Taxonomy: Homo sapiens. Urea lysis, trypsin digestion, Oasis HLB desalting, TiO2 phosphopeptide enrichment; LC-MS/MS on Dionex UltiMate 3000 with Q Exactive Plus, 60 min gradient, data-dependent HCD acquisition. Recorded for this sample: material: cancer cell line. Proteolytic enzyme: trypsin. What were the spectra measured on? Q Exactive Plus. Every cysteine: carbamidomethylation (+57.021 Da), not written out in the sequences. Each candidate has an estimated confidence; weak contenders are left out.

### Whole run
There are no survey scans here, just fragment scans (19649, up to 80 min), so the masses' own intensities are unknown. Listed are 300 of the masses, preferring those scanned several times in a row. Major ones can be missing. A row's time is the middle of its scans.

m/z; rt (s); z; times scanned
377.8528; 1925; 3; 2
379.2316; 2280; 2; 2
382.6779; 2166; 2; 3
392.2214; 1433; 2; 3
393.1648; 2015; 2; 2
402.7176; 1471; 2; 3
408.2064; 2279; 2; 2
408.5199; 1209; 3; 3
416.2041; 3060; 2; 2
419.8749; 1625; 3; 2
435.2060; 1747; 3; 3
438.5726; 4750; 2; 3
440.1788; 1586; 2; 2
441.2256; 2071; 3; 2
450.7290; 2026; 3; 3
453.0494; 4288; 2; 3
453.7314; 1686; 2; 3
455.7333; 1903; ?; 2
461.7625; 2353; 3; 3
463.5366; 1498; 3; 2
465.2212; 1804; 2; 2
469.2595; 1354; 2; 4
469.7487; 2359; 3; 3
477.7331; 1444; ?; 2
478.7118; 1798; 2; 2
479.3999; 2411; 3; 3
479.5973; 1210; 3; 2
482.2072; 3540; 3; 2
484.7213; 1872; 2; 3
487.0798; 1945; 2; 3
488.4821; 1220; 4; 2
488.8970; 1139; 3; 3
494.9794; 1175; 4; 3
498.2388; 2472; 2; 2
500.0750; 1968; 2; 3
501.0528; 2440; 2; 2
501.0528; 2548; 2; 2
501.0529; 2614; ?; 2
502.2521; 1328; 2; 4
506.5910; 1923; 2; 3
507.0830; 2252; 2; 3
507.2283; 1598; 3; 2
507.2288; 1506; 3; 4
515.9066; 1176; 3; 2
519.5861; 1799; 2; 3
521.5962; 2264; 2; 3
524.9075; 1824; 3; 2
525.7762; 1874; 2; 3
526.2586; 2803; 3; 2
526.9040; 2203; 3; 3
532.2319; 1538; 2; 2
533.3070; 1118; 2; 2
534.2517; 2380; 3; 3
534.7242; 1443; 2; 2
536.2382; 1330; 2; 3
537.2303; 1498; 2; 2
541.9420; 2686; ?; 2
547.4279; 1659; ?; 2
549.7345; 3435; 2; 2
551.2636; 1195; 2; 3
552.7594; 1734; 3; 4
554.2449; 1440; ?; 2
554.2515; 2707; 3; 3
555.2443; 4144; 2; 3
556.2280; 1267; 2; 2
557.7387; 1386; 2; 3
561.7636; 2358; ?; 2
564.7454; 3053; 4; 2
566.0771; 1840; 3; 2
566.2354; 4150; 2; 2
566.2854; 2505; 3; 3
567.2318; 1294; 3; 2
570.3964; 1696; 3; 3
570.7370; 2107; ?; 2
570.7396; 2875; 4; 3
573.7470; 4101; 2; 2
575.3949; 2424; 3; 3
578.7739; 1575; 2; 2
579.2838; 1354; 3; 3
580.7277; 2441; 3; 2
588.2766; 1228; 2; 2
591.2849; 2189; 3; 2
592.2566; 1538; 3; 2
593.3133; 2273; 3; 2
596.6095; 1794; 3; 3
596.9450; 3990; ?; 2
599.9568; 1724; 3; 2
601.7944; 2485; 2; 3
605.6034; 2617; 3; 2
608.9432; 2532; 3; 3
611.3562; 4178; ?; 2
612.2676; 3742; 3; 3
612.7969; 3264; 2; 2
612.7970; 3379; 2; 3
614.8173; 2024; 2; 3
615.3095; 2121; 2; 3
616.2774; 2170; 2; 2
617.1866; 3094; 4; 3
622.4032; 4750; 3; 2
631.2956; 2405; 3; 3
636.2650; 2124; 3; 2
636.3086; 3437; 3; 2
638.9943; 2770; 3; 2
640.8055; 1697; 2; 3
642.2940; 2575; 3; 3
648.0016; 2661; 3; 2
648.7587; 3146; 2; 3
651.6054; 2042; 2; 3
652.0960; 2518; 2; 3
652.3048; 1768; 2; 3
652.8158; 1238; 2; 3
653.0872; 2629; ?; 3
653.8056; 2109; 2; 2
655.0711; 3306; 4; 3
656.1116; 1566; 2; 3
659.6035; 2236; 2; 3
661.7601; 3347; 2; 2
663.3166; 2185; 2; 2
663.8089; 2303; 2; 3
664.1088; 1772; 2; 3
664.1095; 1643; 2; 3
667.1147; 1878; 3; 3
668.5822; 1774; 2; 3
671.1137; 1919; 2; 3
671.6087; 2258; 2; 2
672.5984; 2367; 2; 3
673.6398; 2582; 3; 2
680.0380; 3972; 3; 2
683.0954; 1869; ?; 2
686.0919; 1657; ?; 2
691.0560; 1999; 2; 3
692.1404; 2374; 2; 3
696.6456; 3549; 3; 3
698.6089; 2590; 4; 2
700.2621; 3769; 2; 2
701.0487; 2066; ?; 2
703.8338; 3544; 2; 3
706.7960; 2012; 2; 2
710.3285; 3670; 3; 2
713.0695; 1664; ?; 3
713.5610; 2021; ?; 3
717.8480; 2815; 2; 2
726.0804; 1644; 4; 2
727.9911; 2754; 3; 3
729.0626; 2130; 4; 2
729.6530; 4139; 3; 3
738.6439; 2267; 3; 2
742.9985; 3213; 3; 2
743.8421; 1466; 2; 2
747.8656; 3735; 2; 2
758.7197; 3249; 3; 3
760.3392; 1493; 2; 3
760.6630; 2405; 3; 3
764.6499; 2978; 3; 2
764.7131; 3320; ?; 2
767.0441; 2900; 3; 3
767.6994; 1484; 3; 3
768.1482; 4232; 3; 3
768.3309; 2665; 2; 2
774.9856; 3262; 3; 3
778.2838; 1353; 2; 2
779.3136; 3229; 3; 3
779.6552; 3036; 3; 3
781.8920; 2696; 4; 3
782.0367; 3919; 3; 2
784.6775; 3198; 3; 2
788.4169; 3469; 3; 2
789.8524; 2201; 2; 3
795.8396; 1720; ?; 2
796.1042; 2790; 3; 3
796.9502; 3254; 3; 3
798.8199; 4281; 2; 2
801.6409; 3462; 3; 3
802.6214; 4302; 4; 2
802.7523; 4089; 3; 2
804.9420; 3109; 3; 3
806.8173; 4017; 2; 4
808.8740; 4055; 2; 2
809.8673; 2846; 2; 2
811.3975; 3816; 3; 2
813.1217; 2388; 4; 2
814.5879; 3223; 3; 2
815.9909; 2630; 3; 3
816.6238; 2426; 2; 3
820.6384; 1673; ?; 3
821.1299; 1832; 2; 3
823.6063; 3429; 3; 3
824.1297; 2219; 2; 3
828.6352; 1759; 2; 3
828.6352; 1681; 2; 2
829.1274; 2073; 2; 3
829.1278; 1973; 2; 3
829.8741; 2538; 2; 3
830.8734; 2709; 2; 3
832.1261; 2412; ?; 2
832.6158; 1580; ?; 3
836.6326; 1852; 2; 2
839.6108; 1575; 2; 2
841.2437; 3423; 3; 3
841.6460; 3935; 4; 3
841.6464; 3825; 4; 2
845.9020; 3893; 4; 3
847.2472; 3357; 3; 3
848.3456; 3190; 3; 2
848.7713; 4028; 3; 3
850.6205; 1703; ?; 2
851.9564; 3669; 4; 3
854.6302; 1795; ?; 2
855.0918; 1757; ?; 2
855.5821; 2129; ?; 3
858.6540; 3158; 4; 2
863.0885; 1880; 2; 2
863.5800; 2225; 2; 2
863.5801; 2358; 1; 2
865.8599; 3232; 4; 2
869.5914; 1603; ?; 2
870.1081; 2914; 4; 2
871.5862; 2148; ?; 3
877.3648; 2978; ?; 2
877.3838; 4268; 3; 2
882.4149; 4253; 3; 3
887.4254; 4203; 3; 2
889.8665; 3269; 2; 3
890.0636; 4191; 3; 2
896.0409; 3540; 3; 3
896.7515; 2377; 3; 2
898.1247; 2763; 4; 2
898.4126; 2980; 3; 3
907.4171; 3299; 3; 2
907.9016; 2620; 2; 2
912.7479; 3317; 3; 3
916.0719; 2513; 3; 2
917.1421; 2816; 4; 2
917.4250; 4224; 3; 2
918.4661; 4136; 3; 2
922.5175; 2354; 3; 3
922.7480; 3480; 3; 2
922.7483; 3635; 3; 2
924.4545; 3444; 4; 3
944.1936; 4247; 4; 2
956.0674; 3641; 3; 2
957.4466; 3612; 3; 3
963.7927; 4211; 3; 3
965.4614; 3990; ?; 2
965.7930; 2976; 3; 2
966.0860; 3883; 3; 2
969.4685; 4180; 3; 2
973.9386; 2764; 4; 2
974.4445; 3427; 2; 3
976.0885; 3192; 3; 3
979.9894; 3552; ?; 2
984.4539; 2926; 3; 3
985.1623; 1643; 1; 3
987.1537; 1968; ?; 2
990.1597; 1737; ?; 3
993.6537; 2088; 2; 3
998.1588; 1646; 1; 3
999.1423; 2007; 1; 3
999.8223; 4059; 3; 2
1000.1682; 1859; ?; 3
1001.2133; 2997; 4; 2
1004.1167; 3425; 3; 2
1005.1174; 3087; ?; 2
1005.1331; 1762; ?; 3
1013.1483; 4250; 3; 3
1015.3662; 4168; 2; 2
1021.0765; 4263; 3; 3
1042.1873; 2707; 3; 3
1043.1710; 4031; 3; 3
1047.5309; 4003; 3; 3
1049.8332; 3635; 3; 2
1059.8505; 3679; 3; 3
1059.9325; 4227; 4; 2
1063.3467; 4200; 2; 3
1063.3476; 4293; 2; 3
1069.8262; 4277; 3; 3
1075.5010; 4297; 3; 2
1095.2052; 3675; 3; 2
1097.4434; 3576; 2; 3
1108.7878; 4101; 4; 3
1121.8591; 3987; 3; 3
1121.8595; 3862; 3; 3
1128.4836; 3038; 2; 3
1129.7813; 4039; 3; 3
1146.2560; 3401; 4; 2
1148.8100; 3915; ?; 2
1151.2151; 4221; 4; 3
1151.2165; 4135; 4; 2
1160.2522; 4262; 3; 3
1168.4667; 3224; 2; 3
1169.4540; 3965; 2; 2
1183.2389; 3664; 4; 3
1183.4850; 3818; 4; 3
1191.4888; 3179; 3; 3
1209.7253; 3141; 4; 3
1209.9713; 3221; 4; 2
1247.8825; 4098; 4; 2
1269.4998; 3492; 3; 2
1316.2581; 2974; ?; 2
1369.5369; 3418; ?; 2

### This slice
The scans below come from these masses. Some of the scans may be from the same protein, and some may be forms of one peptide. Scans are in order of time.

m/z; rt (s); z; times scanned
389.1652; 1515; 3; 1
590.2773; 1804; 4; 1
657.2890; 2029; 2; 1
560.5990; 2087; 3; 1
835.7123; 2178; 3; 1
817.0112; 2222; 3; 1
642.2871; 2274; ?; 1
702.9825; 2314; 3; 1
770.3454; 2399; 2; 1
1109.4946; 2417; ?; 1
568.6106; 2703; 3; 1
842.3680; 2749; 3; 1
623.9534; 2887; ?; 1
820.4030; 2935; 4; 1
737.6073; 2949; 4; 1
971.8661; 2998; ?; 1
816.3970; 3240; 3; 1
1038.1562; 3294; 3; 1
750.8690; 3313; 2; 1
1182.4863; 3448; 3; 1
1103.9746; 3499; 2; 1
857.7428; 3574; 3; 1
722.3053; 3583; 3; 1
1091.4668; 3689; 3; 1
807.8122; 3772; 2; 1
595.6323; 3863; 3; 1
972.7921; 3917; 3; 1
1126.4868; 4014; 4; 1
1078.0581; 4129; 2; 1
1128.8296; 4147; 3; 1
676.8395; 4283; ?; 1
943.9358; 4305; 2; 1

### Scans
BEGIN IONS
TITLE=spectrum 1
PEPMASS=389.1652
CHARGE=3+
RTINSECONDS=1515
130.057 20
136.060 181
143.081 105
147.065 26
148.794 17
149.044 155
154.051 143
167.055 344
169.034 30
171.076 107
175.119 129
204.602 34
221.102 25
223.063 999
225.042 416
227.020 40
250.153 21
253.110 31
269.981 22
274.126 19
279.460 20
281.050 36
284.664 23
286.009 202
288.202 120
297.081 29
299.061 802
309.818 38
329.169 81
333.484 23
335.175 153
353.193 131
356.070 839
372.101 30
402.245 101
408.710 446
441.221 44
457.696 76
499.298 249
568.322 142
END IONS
Candidate: SM(+15.99)QHS(+79.97)PNLR
Probability correct: 0.99
Runners-up: nothing close
Matched peaks: 171.076 [b2-CH4SO], 175.119 [y1], 250.153 [y4^2], 284.664 [y5-H3PO4^2], 288.202 [y2], 353.193 [y6-H3PO4^2], 402.245 [y3], 457.696 [y7-NH3^2], 499.298 [y4], 568.322 [y5-H3PO4]

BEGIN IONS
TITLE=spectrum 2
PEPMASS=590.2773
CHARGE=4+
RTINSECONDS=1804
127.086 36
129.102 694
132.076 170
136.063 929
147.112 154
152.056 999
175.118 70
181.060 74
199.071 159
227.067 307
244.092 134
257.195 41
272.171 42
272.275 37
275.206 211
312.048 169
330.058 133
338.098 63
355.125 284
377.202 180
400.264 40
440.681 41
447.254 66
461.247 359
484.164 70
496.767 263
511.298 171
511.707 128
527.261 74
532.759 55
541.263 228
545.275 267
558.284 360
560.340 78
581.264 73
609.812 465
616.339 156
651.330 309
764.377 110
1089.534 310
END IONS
Candidate: NQEASLGMKT(+79.97)PEAPAHSEKPR
Probability correct: 0.80
Runners-up: NEQASLGMKT(+79.97)PEAPAHSEKPR (confidence 0.15)
Matched peaks for the first candidate: 175.118 [y1], 272.171 [y2], 355.125 [b3-NH3], 377.202 [y6^2], 400.264 [y3], 461.247 [y8^2], 496.767 [y9^2], 511.298 [y4-H2O], 609.812 [y11^2], 616.339 [y5], 651.330 [y12-H3PO4^2]

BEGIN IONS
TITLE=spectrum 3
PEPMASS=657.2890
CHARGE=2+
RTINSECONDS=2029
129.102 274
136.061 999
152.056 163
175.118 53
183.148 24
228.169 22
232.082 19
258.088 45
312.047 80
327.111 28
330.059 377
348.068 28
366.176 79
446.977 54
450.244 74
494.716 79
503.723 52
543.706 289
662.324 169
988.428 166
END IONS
Candidate: KVPCS(+79.97)PDFQR
Probability correct: 0.99
Runners-up: nothing close
Matched peaks: 175.118 [y1], 228.169 [b2], 366.176 [y6-H3PO4^2], 450.244 [y3], 494.716 [y8-H3PO4^2], 543.706 [y8^2], 662.324 [y5], 988.428 [y8-H3PO4]

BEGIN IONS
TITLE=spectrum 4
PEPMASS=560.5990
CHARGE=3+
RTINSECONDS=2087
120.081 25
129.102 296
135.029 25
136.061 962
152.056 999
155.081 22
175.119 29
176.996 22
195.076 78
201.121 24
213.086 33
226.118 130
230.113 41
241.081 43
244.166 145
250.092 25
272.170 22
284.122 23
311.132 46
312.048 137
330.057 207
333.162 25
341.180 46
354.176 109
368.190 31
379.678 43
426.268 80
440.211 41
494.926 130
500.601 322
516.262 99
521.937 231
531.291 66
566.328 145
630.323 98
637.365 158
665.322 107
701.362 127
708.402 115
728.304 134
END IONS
Candidate: KM(+15.99)GPQGVS(+79.97)PTTEVPR
Probability correct: 0.50
Runners-up: KM(+15.99)GPQGVSPTT(+79.97)EVPR (confidence 0.05)
Matched peaks for the first candidate: 175.119 [y1], 272.170 [y2], 333.162 [b3], 665.322 [y12-H2O^2]

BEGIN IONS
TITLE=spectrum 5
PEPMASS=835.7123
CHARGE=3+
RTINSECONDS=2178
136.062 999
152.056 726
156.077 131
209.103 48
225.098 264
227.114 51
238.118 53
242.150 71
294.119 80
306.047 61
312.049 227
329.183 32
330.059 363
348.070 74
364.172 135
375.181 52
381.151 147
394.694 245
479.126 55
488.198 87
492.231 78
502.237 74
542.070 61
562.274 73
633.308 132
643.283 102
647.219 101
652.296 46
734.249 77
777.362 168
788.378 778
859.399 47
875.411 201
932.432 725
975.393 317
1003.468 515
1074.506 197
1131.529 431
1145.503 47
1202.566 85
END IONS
Candidate: SHSS(+79.97)PASLQLGTGAGAAGSPAQQHAH
Probability correct: 0.60
Runners-up: SHS(+79.97)SPASLQLGTGAGAAGSPAQQHAH (confidence 0.35)
Matched peaks for the first candidate: 156.077 [y1], 209.103 [y2-H2O], 225.098 [b2], 227.114 [y2], 242.150 [int. LQ], 294.119 [b3-H2O], 329.183 [int. SLQ], 364.172 [y3], 375.181 [b8-H3PO4^2], 381.151 [b4-H3PO4], 394.694 [y7^2], 479.126 [b4], 488.198 [b9^2], 492.231 [y4], 502.237 [y10^2], 562.274 [int. PAQQH], 633.308 [int. PAQQHA], 643.283 [b13-H2O^2], 647.219 [b6], 734.249 [b7], 788.378 [y7], 875.411 [y8], 932.432 [y9], 975.393 [b9], 1003.468 [y10], 1074.506 [y11], 1131.529 [y12], 1145.503 [b11], 1202.566 [y13]

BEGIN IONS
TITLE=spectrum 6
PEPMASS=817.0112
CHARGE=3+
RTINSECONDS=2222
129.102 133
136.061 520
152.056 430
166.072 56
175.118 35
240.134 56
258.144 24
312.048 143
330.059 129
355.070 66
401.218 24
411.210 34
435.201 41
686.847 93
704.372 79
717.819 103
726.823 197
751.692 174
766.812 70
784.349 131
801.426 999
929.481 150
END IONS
Candidate: ARNS(+79.97)GTQS(+79.97)DGEEKQPGLVMER
Probability correct: 0.40
Runners-up: ARNS(+79.97)GT(+79.97)QSDGEEKQPGLVMER (confidence 0.30); ARNSGT(+79.97)QS(+79.97)DGEEKQPGLVMER (confidence 0.20)
Matched peaks for the first candidate: 175.118 [y1], 240.134 [int. EK-H2O], 258.144 [int. EK], 401.218 [y7^2], 411.210 [b4-H3PO4], 435.201 [y3], 686.847 [y12^2], 704.372 [y6], 784.349 [prec-H3PO4^3], 801.426 [y7], 929.481 [y8]

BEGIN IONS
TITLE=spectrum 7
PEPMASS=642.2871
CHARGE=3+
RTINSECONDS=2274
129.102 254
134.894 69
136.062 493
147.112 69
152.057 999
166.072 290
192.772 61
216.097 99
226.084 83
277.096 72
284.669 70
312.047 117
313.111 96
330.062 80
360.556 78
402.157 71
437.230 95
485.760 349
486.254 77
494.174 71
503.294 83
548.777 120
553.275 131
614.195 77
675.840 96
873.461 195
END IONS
Candidate: ENSQLDTS(+79.97)PPCLGGNKK
Probability correct: 0.60
Runners-up: ENS(+79.97)QLDTSPPCLGGNKK (confidence 0.15); ENSQLDT(+79.97)SPPCLGGNKK (confidence 0.10)
Matched peaks for the first candidate: 129.102 [y1-H2O], 147.112 [y1], 216.097 [a2], 226.084 [b2-H2O], 313.111 [b3-H2O], 437.230 [y8^2], 485.760 [y9^2], 503.294 [y5], 873.461 [y8]

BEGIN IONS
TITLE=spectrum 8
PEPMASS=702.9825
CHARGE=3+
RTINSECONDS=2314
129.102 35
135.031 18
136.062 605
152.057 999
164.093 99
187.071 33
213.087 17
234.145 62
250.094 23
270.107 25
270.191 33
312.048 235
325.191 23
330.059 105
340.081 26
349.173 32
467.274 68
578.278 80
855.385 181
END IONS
Candidate: RLS(+79.97)QISAGETEYNTQDSK
Probability correct: 0.70
Runners-up: RLSQIS(+79.97)AGETEYNTQDSK (confidence 0.10); RLSQISAGET(+79.97)EYNTQDSK (confidence 0.05)
Matched peaks for the first candidate: 129.102 [y1-H2O], 234.145 [y2], 270.191 [b2], 349.173 [y3], 467.274 [b4-H3PO4], 578.278 [y5], 855.385 [y7]

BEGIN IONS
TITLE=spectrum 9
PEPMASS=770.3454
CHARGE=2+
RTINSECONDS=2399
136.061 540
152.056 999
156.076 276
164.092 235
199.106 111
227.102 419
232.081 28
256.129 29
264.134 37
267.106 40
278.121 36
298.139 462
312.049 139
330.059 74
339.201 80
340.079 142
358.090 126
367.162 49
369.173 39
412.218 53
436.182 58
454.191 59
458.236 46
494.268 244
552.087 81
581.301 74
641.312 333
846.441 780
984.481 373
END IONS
Candidate: AAPEASS(+79.97)PPASPLQH
Probability correct: 0.85
Runners-up: AAPEAS(+79.97)SPPASPLQH (confidence 0.05)
Matched peaks for the first candidate: 156.076 [y1], 256.129 [int. PAS], 267.106 [y2-NH3], 298.139 [int. APE], 339.201 [int. PLQ], 369.173 [b4], 458.236 [y9-H3PO4^2], 494.268 [y4], 581.301 [y5], 846.441 [y8]

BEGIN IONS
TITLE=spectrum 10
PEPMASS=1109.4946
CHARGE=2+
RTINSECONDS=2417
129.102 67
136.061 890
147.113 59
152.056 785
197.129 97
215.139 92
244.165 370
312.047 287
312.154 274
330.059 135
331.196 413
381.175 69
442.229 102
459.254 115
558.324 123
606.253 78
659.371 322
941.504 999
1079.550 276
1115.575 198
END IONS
Candidate: KISGHS(+79.97)EM(+15.99)AELS(+79.97)LTNISPK
Probability correct: 0.30
Runners-up: KIS(+79.97)GHSEM(+15.99)AELS(+79.97)LTNISPK (confidence 0.30); KIS(+79.97)GHS(+79.97)EM(+15.99)AELSLTNISPK (confidence 0.25)
Matched peaks for the first candidate: 129.102 [y1-H2O], 147.113 [y1], 244.165 [y2], 331.196 [y3], 558.324 [y5], 659.371 [y6]

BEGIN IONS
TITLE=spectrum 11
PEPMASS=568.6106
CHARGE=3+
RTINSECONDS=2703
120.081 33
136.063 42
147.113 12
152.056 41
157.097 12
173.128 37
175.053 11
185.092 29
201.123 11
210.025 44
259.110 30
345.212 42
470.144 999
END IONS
Candidate: SPS(+79.97)PLSGHVAQAFPTK
Probability correct: 0.45
Runners-up: SPSPLS(+79.97)GHVAQAFPTK (confidence 0.10); S(+79.97)PSPLSGHVAQAFPTK (confidence 0.05)
Matched peaks for the first candidate: 120.081 [F immonium], 147.113 [y1], 157.097 [a2], 185.092 [b2], 345.212 [y3]

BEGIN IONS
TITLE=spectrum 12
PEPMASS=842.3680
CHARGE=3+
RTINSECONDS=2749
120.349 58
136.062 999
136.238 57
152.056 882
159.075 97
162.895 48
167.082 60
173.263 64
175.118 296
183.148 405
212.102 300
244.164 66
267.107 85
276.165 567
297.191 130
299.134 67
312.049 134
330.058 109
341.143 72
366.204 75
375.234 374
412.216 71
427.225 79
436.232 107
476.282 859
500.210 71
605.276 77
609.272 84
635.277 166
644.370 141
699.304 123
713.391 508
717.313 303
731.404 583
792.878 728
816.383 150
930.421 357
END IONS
Candidate: ASASGSGAQVGGPISSGS(+79.97)SASS(+79.97)VTVTR
Probability correct: 0.25
Runners-up: ASASGSGAQVGGPISS(+79.97)GSSASS(+79.97)VTVTR (confidence 0.20); ASASGSGAQVGGPIS(+79.97)SGSSASS(+79.97)VTVTR (confidence 0.20); ASASGSGAQVGGPISSGSS(+79.97)ASS(+79.97)VTVTR (confidence 0.20)
Matched peaks for the first candidate: 159.075 [b2], 175.118 [y1], 212.102 [b3-H2O], 276.165 [y2], 299.134 [b4-H2O], 366.204 [y7-H3PO4^2], 375.234 [y3], 476.282 [y4], 500.210 [b7-H2O], 644.370 [y6-H3PO4], 699.304 [b9-H2O], 717.313 [b9], 731.404 [y7-H3PO4], 816.383 [b10], 930.421 [b12]

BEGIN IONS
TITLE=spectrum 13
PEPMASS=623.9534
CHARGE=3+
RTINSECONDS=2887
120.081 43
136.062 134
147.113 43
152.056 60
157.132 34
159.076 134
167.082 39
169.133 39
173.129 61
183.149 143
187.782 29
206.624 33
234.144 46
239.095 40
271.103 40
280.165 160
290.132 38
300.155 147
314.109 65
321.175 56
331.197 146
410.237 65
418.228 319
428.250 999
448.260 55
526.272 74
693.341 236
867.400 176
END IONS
Candidate: DAPIS(+79.97)PASIASSSSTPSSK
Probability correct: 0.70
Runners-up: DAPISPAS(+79.97)IASSSSTPSSK (confidence 0.15)
Matched peaks for the first candidate: 147.113 [y1], 159.076 [a2], 234.144 [y2], 321.175 [y3], 418.228 [y4], 526.272 [y11^2], 693.341 [y7], 867.400 [y9]

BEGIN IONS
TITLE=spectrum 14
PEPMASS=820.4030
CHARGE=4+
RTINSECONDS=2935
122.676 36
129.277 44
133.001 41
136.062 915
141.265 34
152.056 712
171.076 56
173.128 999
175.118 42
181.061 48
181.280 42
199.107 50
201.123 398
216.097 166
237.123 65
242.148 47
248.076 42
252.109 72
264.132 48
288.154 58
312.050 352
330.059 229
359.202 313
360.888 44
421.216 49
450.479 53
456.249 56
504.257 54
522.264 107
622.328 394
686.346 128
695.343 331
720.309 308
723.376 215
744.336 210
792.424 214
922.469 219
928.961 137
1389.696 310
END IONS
Candidate: SLSQGTQLPSHVTPTTGVPTMSLHTPPS(+79.97)PSR
Probability correct: 0.60
Runners-up: nothing close
Matched peaks: 173.128 [a2], 175.118 [y1], 199.107 [int. TP], 201.123 [b2], 216.097 [int. SQ], 242.148 [int. QL], 288.154 [b3], 359.202 [y3], 421.216 [int. PSHV], 522.264 [int. PSHVT], 622.328 [y6-H3PO4], 695.343 [y13-H3PO4^2], 720.309 [y6], 723.376 [y7-H3PO4], 744.336 [y13^2], 1389.696 [y13-H3PO4]

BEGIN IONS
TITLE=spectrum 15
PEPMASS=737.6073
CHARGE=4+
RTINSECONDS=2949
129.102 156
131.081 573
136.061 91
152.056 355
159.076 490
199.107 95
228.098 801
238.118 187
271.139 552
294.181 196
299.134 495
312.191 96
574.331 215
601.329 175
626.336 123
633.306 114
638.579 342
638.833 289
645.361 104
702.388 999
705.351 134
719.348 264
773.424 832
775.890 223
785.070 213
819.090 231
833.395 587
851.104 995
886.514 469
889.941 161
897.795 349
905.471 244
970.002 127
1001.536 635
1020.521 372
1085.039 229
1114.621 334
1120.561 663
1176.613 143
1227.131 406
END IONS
Candidate: SAS(+79.97)APTLAETEKETAEHLDLAGASSRPK
Probability correct: 0.95
Runners-up: nothing close
Matched peaks: 129.102 [y1-H2O], 131.081 [a2], 159.076 [b2], 199.107 [int. PT], 228.098 [b3-H3PO4], 294.181 [int. PTL-H2O], 299.134 [b4-H3PO4], 312.191 [int. PTL], 574.331 [y5], 645.361 [y6], 702.388 [y7], 773.424 [y8], 785.070 [y22^3], 851.104 [y24^3], 886.514 [y9], 905.471 [y17^2], 970.002 [y18^2], 1001.536 [y10], 1020.521 [y19^2], 1085.039 [y20^2], 1114.621 [y11], 1120.561 [y21^2]

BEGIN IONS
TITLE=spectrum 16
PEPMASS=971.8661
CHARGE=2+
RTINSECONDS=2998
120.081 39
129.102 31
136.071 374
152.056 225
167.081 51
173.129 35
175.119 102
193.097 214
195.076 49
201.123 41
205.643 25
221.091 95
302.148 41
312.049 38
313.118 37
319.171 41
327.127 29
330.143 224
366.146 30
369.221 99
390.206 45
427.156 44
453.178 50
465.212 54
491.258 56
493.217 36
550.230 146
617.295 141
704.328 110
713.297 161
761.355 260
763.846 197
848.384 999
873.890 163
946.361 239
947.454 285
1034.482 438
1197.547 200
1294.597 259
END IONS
Candidate: GYYS(+79.97)PYSVSGSGS(+79.97)TAGSR
Probability correct: 0.80
Runners-up: GYYS(+79.97)PYSVSGS(+79.97)GSTAGSR (confidence 0.15)
Matched peaks for the first candidate: 175.119 [y1], 193.097 [a2], 221.091 [b2], 302.148 [y3-NH3], 319.171 [y3], 366.146 [b3-H2O], 390.206 [y4], 453.178 [b4-H3PO4], 491.258 [y5], 550.230 [b5-H3PO4], 617.295 [y7-H3PO4], 704.328 [y8-H3PO4], 713.297 [b6-H3PO4], 761.355 [y9-H3PO4], 848.384 [y10-H3PO4], 946.361 [y10], 947.454 [y11-H3PO4], 1034.482 [y12-H3PO4], 1197.547 [y13-H3PO4], 1294.597 [y14-H3PO4]

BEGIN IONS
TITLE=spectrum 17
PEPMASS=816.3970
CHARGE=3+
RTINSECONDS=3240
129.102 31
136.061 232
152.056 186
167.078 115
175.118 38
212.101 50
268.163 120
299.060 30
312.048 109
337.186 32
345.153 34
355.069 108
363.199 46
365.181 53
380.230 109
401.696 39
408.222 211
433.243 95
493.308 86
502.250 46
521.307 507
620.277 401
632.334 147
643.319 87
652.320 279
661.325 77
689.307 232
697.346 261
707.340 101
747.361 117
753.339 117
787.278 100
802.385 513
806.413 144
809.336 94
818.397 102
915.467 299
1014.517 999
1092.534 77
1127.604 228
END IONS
Candidate: VENNHLVQSAQTLLLS(+79.97)PCTSR
Probability correct: 0.99
Runners-up: nothing close
Matched peaks: 175.118 [y1], 345.153 [y6-H3PO4^2], 363.199 [y3], 401.696 [y7-H3PO4^2], 502.250 [b9-H2O^2], 620.277 [y5], 652.320 [b12-H2O^2], 661.325 [b12^2], 689.307 [y6-H3PO4], 707.340 [b6], 787.278 [y6], 802.385 [y7-H3PO4], 806.413 [b7], 915.467 [y8-H3PO4], 1092.534 [b10]

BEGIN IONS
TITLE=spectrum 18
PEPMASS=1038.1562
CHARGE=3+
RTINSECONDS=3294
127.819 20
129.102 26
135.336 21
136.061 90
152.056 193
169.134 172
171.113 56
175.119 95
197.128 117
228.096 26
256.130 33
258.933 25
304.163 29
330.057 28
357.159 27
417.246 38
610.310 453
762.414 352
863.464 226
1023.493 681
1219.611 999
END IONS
Candidate: VSGTLDT(+79.97)PEKTVDSQGPTPVCTPTFLER
Probability correct: 0.35
Runners-up: VSGTLDTPEKTVDS(+79.97)QGPTPVCTPTFLER (confidence 0.15); VS(+79.97)GTLDTPEKTVDSQGPTPVCTPTFLER (confidence 0.10); VSGTLDTPEKTVDSQGPT(+79.97)PVCTPTFLER (confidence 0.10)
Matched peaks for the first candidate: 169.134 [int. PV-CO], 175.119 [y1], 197.128 [int. PV], 256.130 [int. GPT], 304.163 [y2], 357.159 [int. PVC], 417.246 [y3], 610.310 [y10^2], 762.414 [y6], 863.464 [y7], 1023.493 [y8], 1219.611 [y10]

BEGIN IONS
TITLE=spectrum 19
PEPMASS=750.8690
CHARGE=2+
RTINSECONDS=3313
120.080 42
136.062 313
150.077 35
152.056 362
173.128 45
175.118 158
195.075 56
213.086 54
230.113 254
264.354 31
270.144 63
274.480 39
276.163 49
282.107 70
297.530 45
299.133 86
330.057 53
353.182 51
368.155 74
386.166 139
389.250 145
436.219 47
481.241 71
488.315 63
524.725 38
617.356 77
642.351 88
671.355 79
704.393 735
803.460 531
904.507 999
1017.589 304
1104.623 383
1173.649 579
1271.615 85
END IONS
Candidate: TQS(+79.97)SLTVSEVLTR
Probability correct: 0.95
Runners-up: nothing close
Matched peaks: 175.118 [y1], 213.086 [b2-NH3], 230.113 [b2], 276.163 [y2], 299.133 [b3-H3PO4], 386.166 [b4-H3PO4], 389.250 [y3], 488.315 [y4], 617.356 [y5], 704.393 [y6], 803.460 [y7], 904.507 [y8], 1017.589 [y9], 1104.623 [y10], 1173.649 [y11-H3PO4], 1271.615 [y11]

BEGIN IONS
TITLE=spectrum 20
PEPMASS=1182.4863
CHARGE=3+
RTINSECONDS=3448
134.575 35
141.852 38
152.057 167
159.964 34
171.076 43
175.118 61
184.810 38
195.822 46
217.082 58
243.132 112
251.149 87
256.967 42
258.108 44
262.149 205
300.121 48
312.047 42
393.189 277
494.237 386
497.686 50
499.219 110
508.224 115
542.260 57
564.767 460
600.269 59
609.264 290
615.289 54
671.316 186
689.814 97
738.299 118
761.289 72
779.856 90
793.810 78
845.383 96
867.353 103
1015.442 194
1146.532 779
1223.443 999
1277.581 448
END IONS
Candidate: HLAGYESSSTLMTSELESTSLGDS(+79.97)DEEDTMSR
Probability correct: 0.90
Runners-up: nothing close
Matched peaks: 175.118 [y1], 217.082 [int. ES], 243.132 [int. EL], 251.149 [b2], 262.149 [y2], 393.189 [y3], 494.237 [y4], 508.224 [b10-H2O^2], 564.767 [b11-H2O^2], 609.264 [y5], 671.316 [b6], 689.814 [b13^2], 738.299 [y6], 845.383 [b8], 867.353 [y7], 1015.442 [b10-H2O], 1146.532 [b11], 1223.443 [y11-H3PO4], 1277.581 [b12]

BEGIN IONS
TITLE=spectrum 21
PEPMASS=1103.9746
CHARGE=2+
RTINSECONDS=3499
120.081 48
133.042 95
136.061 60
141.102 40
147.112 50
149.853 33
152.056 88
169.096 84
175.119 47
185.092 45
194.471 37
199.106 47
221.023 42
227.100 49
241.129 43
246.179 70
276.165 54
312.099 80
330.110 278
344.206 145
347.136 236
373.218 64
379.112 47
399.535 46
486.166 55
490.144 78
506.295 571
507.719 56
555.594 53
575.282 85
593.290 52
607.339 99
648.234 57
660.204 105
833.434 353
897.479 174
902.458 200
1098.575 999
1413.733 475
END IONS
Candidate: ESMCSTPAFPVS(+79.97)PETPYVK
Probability correct: 0.90
Runners-up: nothing close
Matched peaks: 120.081 [F immonium], 133.042 [C(cam) immonium], 141.102 [int. PA-CO], 147.112 [y1], 169.096 [int. PA], 199.106 [int. TP], 227.100 [int. PE], 246.179 [y2], 330.110 [b3-H2O], 490.144 [b4-H2O], 506.295 [y4], 607.339 [y5], 833.434 [y7], 902.458 [y8-H3PO4], 1098.575 [y10-H3PO4], 1413.733 [y13-H3PO4]

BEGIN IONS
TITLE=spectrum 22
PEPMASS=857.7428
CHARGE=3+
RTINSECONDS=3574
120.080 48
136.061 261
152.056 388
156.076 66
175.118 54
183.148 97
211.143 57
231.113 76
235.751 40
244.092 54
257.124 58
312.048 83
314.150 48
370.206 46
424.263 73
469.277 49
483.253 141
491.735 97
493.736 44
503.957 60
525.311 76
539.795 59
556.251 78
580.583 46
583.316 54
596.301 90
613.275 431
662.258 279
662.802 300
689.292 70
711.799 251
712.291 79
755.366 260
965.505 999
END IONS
Candidate: RGPLTS(+79.97)GSDEENVALPLGDNVLTH
Probability correct: 0.50
Runners-up: RGPLTSGS(+79.97)DEENVALPLGDNVLTH (confidence 0.45)
Matched peaks for the first candidate: 156.076 [y1], 183.148 [int. PL-CO], 211.143 [int. PL], 244.092 [int. EN], 257.124 [y2], 370.206 [y3], 424.263 [b4], 469.277 [y4], 483.253 [y9^2], 491.735 [b10-H3PO4^2], 525.311 [b5], 539.795 [y10^2], 556.251 [b11-H3PO4^2], 583.316 [y5], 596.301 [int. PLGDNV], 613.275 [b12-H3PO4^2], 662.258 [b12^2], 662.802 [b13-H3PO4^2], 711.799 [b13^2], 755.366 [y7], 965.505 [y9]

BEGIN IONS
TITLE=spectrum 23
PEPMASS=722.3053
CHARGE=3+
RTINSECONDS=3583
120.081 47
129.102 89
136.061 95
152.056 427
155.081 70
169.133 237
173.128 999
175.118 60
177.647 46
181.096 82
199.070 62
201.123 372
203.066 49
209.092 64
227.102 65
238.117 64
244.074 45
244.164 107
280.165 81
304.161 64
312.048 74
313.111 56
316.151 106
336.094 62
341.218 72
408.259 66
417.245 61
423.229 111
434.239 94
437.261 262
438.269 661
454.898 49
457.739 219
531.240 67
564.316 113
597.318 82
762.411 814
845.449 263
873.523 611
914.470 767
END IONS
Candidate: TVDSQGPT(+79.97)PVCT(+79.97)PTFLER
Probability correct: 0.95
Runners-up: nothing close
Matched peaks: 120.081 [F immonium], 173.128 [a2], 175.118 [y1], 201.123 [b2], 304.161 [y2], 316.151 [b3], 336.094 [int. GPT(+79.97)], 417.245 [y3], 423.229 [y7-H3PO4^2], 531.240 [b5], 564.316 [y4], 762.411 [y6], 845.449 [y7-H3PO4]

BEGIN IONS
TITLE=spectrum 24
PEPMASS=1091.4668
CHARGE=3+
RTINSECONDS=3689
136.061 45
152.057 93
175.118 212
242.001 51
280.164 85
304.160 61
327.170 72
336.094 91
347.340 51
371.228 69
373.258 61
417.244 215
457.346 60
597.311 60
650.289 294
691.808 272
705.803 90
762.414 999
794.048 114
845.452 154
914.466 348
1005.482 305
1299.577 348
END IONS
Candidate: VSGTLDT(+79.97)PEKTVDSQGPT(+79.97)PVCT(+79.97)PTFLER
Probability correct: 0.20
Runners-up: VSGTLDT(+79.97)PEKTVDS(+79.97)QGPTPVCT(+79.97)PTFLER (confidence 0.10); VSGTLDTPEKTVDS(+79.97)QGPT(+79.97)PVCT(+79.97)PTFLER (confidence 0.10); VS(+79.97)GTLDTPEKTVDSQGPT(+79.97)PVCT(+79.97)PTFLER (confidence 0.10)
Matched peaks for the first candidate: 175.118 [y1], 304.160 [y2], 336.094 [int. GPT(+79.97)], 417.244 [y3], 650.289 [y10^2], 691.808 [y11-H3PO4^2], 762.414 [y6], 845.452 [y7-H3PO4], 1005.482 [y8-H3PO4], 1299.577 [y10]

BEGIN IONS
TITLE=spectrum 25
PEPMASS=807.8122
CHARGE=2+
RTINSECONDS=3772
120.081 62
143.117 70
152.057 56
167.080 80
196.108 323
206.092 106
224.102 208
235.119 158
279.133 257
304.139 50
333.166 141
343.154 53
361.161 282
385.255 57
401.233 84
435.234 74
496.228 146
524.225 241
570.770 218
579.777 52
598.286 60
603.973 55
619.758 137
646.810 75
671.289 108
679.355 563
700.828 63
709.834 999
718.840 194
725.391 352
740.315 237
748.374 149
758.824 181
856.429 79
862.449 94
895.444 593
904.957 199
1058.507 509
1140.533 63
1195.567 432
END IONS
Candidate: GS(+79.97)PHYFS(+79.97)PFRPY
Probability correct: 0.99
Runners-up: nothing close
Matched peaks: 120.081 [F immonium], 224.102 [b3-H3PO4], 235.119 [int. PH], 279.133 [y2], 361.161 [b4-H3PO4], 401.233 [int. PFR], 435.234 [y3], 524.225 [b5-H3PO4], 598.286 [y9-H3PO4^2], 619.758 [b10-H3PO4^2], 646.810 [y10-H3PO4^2], 671.289 [b6-H3PO4], 679.355 [y5], 748.374 [y6-H3PO4], 758.824 [prec-H3PO4^2], 895.444 [y7-H3PO4], 1058.507 [y8-H3PO4], 1195.567 [y9-H3PO4]

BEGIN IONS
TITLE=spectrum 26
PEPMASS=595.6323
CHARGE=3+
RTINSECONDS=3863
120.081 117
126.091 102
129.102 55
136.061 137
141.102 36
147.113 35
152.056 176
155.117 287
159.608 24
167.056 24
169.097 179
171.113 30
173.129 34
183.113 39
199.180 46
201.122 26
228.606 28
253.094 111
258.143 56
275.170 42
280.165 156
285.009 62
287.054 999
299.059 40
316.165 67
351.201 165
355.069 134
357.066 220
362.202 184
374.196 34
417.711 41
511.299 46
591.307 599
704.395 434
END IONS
Candidate: S(+79.97)LPAFPTSSLLTQSQK
Probability correct: 0.45
Runners-up: SLPAFPTS(+79.97)SLLTQSQK (confidence 0.25); SLPAFPT(+79.97)SSLLTQSQK (confidence 0.15); SLPAFPTSS(+79.97)LLTQSQK (confidence 0.10)
Matched peaks for the first candidate: 120.081 [F immonium], 129.102 [y1-H2O], 141.102 [int. PA-CO], 147.113 [y1], 169.097 [int. PA], 173.129 [int. SL-CO], 183.113 [b2-H3PO4], 201.122 [int. SL], 253.094 [a2], 258.143 [y2-NH3], 275.170 [y2], 280.165 [b3-H3PO4], 316.165 [int. PAF], 351.201 [b4-H3PO4], 362.202 [y3], 591.307 [y5], 704.395 [y6]

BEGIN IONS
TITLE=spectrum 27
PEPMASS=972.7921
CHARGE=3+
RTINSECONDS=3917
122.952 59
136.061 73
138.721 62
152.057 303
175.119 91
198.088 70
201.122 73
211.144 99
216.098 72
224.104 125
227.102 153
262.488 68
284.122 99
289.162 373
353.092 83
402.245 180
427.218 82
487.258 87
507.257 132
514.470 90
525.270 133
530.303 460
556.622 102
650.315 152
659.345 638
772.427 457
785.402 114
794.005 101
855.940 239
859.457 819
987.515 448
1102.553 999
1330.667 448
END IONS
Candidate: GAGPELSTGPSPGS(+79.97)PTLDIDQSIEQLNR
Probability correct: 0.65
Runners-up: GAGPELSTGPS(+79.97)PGSPTLDIDQSIEQLNR (confidence 0.15); GAGPELSTGPSPGSPT(+79.97)LDIDQSIEQLNR (confidence 0.05)
Matched peaks for the first candidate: 175.119 [y1], 198.088 [int. QS-H2O], 201.122 [int. LS], 216.098 [int. QS], 227.102 [int. PE], 284.122 [int. GPE], 289.162 [y2], 402.245 [y3], 427.218 [int. PELS], 507.257 [b6-H2O], 525.270 [b6], 530.303 [y4], 659.345 [y5], 772.427 [y6], 855.940 [y15-H3PO4^2], 859.457 [y7], 987.515 [y8], 1102.553 [y9], 1330.667 [y11]

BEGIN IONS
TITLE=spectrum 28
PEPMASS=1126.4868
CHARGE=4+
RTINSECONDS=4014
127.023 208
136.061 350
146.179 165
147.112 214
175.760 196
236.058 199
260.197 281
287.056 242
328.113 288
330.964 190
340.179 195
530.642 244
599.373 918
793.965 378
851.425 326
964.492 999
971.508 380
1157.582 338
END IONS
Candidate: VPEPEALDLPDDLNLDS(+79.97)EDKNGGEDTDNEEGEEENPLEIK
Probability correct: 0.40
Runners-up: VPEPEALDLPDDLNLDSEDKNGGEDT(+79.97)DNEEGEEENPLEIK (confidence 0.20)
Matched peaks for the first candidate: 147.112 [y1], 260.197 [y2], 328.113 [int. PDD], 599.373 [y5], 851.425 [b8], 964.492 [b9], 971.508 [y8], 1157.582 [y10]

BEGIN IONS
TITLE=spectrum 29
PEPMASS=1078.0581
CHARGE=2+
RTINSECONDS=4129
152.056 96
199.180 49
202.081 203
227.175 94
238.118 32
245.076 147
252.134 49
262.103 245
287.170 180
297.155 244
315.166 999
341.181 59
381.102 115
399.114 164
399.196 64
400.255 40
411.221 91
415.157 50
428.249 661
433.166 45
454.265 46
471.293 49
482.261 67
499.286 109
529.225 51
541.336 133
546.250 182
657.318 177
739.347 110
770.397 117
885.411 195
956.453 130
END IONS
Candidate: NSLLIAPMPTASTAQILGNNE
Probability correct: 0.90
Runners-up: nothing close
Matched peaks: 199.180 [int. LL-CO], 202.081 [b2], 227.175 [int. LL], 245.076 [y2-NH3], 262.103 [y2], 287.170 [a3], 297.155 [b3-H2O], 315.166 [b3], 399.196 [int. LGNN], 400.255 [a4], 411.221 [b4-NH3], 415.157 [y4-H2O], 428.249 [b4], 433.166 [y4], 529.225 [y5-NH3], 541.336 [b5], 546.250 [y5]

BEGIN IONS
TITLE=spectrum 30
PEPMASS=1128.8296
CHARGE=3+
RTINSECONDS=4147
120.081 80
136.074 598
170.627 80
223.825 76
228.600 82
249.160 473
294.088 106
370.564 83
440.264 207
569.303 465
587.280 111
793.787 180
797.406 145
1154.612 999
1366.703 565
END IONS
Candidate: YLGDAFGS(+79.97)PQTDHGFETDPDPFLLDEPAPR
Probability correct: 0.45
Runners-up: YLGDAFGSPQT(+79.97)DHGFETDPDPFLLDEPAPR (confidence 0.05); YLGDAFGSPQTDHGFET(+79.97)DPDPFLLDEPAPR (confidence 0.05)
Matched peaks for the first candidate: 120.081 [F immonium], 136.074 [Y immonium], 249.160 [a2], 440.264 [y4], 569.303 [y5], 797.406 [y7], 1154.612 [y10], 1366.703 [y12]

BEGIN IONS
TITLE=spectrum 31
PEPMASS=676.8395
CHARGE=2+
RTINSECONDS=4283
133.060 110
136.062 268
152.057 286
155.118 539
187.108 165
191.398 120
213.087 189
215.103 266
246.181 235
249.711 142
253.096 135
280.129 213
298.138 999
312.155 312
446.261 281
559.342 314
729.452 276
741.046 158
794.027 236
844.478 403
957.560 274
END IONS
Candidate: S(+79.97)LDLDGIIAEVK
Probability correct: 0.99
Runners-up: nothing close
Matched peaks: 246.181 [y2], 253.096 [a2], 298.138 [b3-H3PO4], 446.261 [y4], 559.342 [y5], 729.452 [y7], 844.478 [y8], 957.560 [y9]

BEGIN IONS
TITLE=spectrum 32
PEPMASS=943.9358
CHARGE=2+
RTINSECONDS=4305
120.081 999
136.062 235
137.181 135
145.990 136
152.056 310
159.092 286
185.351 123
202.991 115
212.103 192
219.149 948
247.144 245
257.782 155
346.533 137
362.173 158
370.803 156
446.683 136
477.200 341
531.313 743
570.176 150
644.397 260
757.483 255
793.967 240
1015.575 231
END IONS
Candidate: FVDDVS(+79.97)EEELLGDVLK
Probability correct: 0.90
Runners-up: nothing close
Matched peaks: 120.081 [F immonium], 219.149 [a2], 247.144 [b2], 362.173 [b3], 477.200 [b4], 531.313 [y5], 644.397 [y6], 757.483 [y7], 1015.575 [y9]

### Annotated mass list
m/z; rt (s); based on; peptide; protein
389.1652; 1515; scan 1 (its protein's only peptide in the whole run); SM(+15.99)QHS(+79.97)PNLR; NEBL (rests on one peptide)
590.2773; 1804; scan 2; NQEASLGMKT(+79.97)PEAPAHSEKPR (uncertain); SPATS2L, if the peptide is right
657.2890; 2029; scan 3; KVPCS(+79.97)PDFQR; CRYBG3
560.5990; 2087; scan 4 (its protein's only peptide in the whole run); KM(+15.99)GPQGVS(+79.97)PTTEVPR (only a guess); OBSCN, if the peptide is right (rests on one peptide)
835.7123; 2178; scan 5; SHSS(+79.97)PASLQLGTGAGAAGSPAQQHAH (site uncertain); WWTR1
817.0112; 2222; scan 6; ARNS(+79.97)GTQS(+79.97)DGEEKQPGLVMER (site uncertain); LLGL2
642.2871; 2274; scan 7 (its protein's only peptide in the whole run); ENSQLDTS(+79.97)PPCLGGNKK (site uncertain); BOLA1 (rests on one peptide)
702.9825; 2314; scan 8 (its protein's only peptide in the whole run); RLS(+79.97)QISAGETEYNTQDSK (site uncertain); NBEAL1 (rests on one peptide)
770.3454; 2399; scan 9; AAPEASS(+79.97)PPASPLQH (site uncertain); NIBAN2
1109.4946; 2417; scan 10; KISGHS(+79.97)EM(+15.99)AELS(+79.97)LTNISPK (site uncertain); CRYBG3
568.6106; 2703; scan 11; SPS(+79.97)PLSGHVAQAFPTK (only a guess); MAST2, if the peptide is right
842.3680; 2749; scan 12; ASASGSGAQVGGPISSGS(+79.97)SASS(+79.97)VTVTR (site uncertain); LMNA
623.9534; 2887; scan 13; DAPIS(+79.97)PASIASSSSTPSSK (site uncertain); TLE4
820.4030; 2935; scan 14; SLSQGTQLPSHVTPTTGVPTMSLHTPPS(+79.97)PSR (uncertain); CNOT2, if the peptide is right
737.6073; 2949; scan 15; SAS(+79.97)APTLAETEKETAEHLDLAGASSRPK; a variant or close relative of PPFIBP1
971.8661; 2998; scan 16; GYYS(+79.97)PYSVSGSGS(+79.97)TAGSR (site uncertain); PLEC
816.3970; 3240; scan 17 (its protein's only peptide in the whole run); VENNHLVQSAQTLLLS(+79.97)PCTSR; ALPK3 (rests on one peptide)
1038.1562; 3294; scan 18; VSGTLDT(+79.97)PEKTVDSQGPTPVCTPTFLER (only a guess); NIFK, if the peptide is right
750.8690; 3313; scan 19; TQS(+79.97)SLTVSEVLTR; LUZP1
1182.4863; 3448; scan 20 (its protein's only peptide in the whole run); HLAGYESSSTLMTSELESTSLGDS(+79.97)DEEDTMSR; DVL2 (rests on one peptide)
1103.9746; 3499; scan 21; ESMCSTPAFPVS(+79.97)PETPYVK; TNS3
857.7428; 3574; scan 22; RGPLTS(+79.97)GSDEENVALPLGDNVLTH (site uncertain); DYNC1LI2
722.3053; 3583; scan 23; TVDSQGPT(+79.97)PVCT(+79.97)PTFLER; NIFK
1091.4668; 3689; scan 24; VSGTLDT(+79.97)PEKTVDSQGPT(+79.97)PVCT(+79.97)PTFLER (only a guess); NIFK, if the peptide is right
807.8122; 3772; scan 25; GS(+79.97)PHYFS(+79.97)PFRPY; SRSF9
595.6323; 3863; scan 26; S(+79.97)LPAFPTSSLLTQSQK (site uncertain); LYST
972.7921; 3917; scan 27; GAGPELSTGPSPGS(+79.97)PTLDIDQSIEQLNR (site uncertain); TNS3
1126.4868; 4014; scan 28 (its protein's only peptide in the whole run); VPEPEALDLPDDLNLDS(+79.97)EDKNGGEDTDNEEGEEENPLEIK (only a guess); MDN1, if the peptide is right (rests on one peptide)
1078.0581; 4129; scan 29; NSLLIAPMPTASTAQILGNNE; RRM1
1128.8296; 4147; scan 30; YLGDAFGS(+79.97)PQTDHGFETDPDPFLLDEPAPR (only a guess); ZNF395, if the peptide is right
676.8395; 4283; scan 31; S(+79.97)LDLDGIIAEVK; KRT7 (or a close relative)
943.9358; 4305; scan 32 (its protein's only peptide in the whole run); FVDDVS(+79.97)EEELLGDVLK; EIF3B (rests on one peptide)

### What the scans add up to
- Scans 3 and 10: 2 peptides of Very large A-kinase anchor protein (CRYBG3, Q68DQ2). These scans cover residues 391-400 and 978-996 of its 2970 residues.
- Scans 21 and 27: 2 peptides of Tensin-3 (TNS3, Q68CZ2). These scans cover residues 677-704 and 839-857 of its 1445 residues.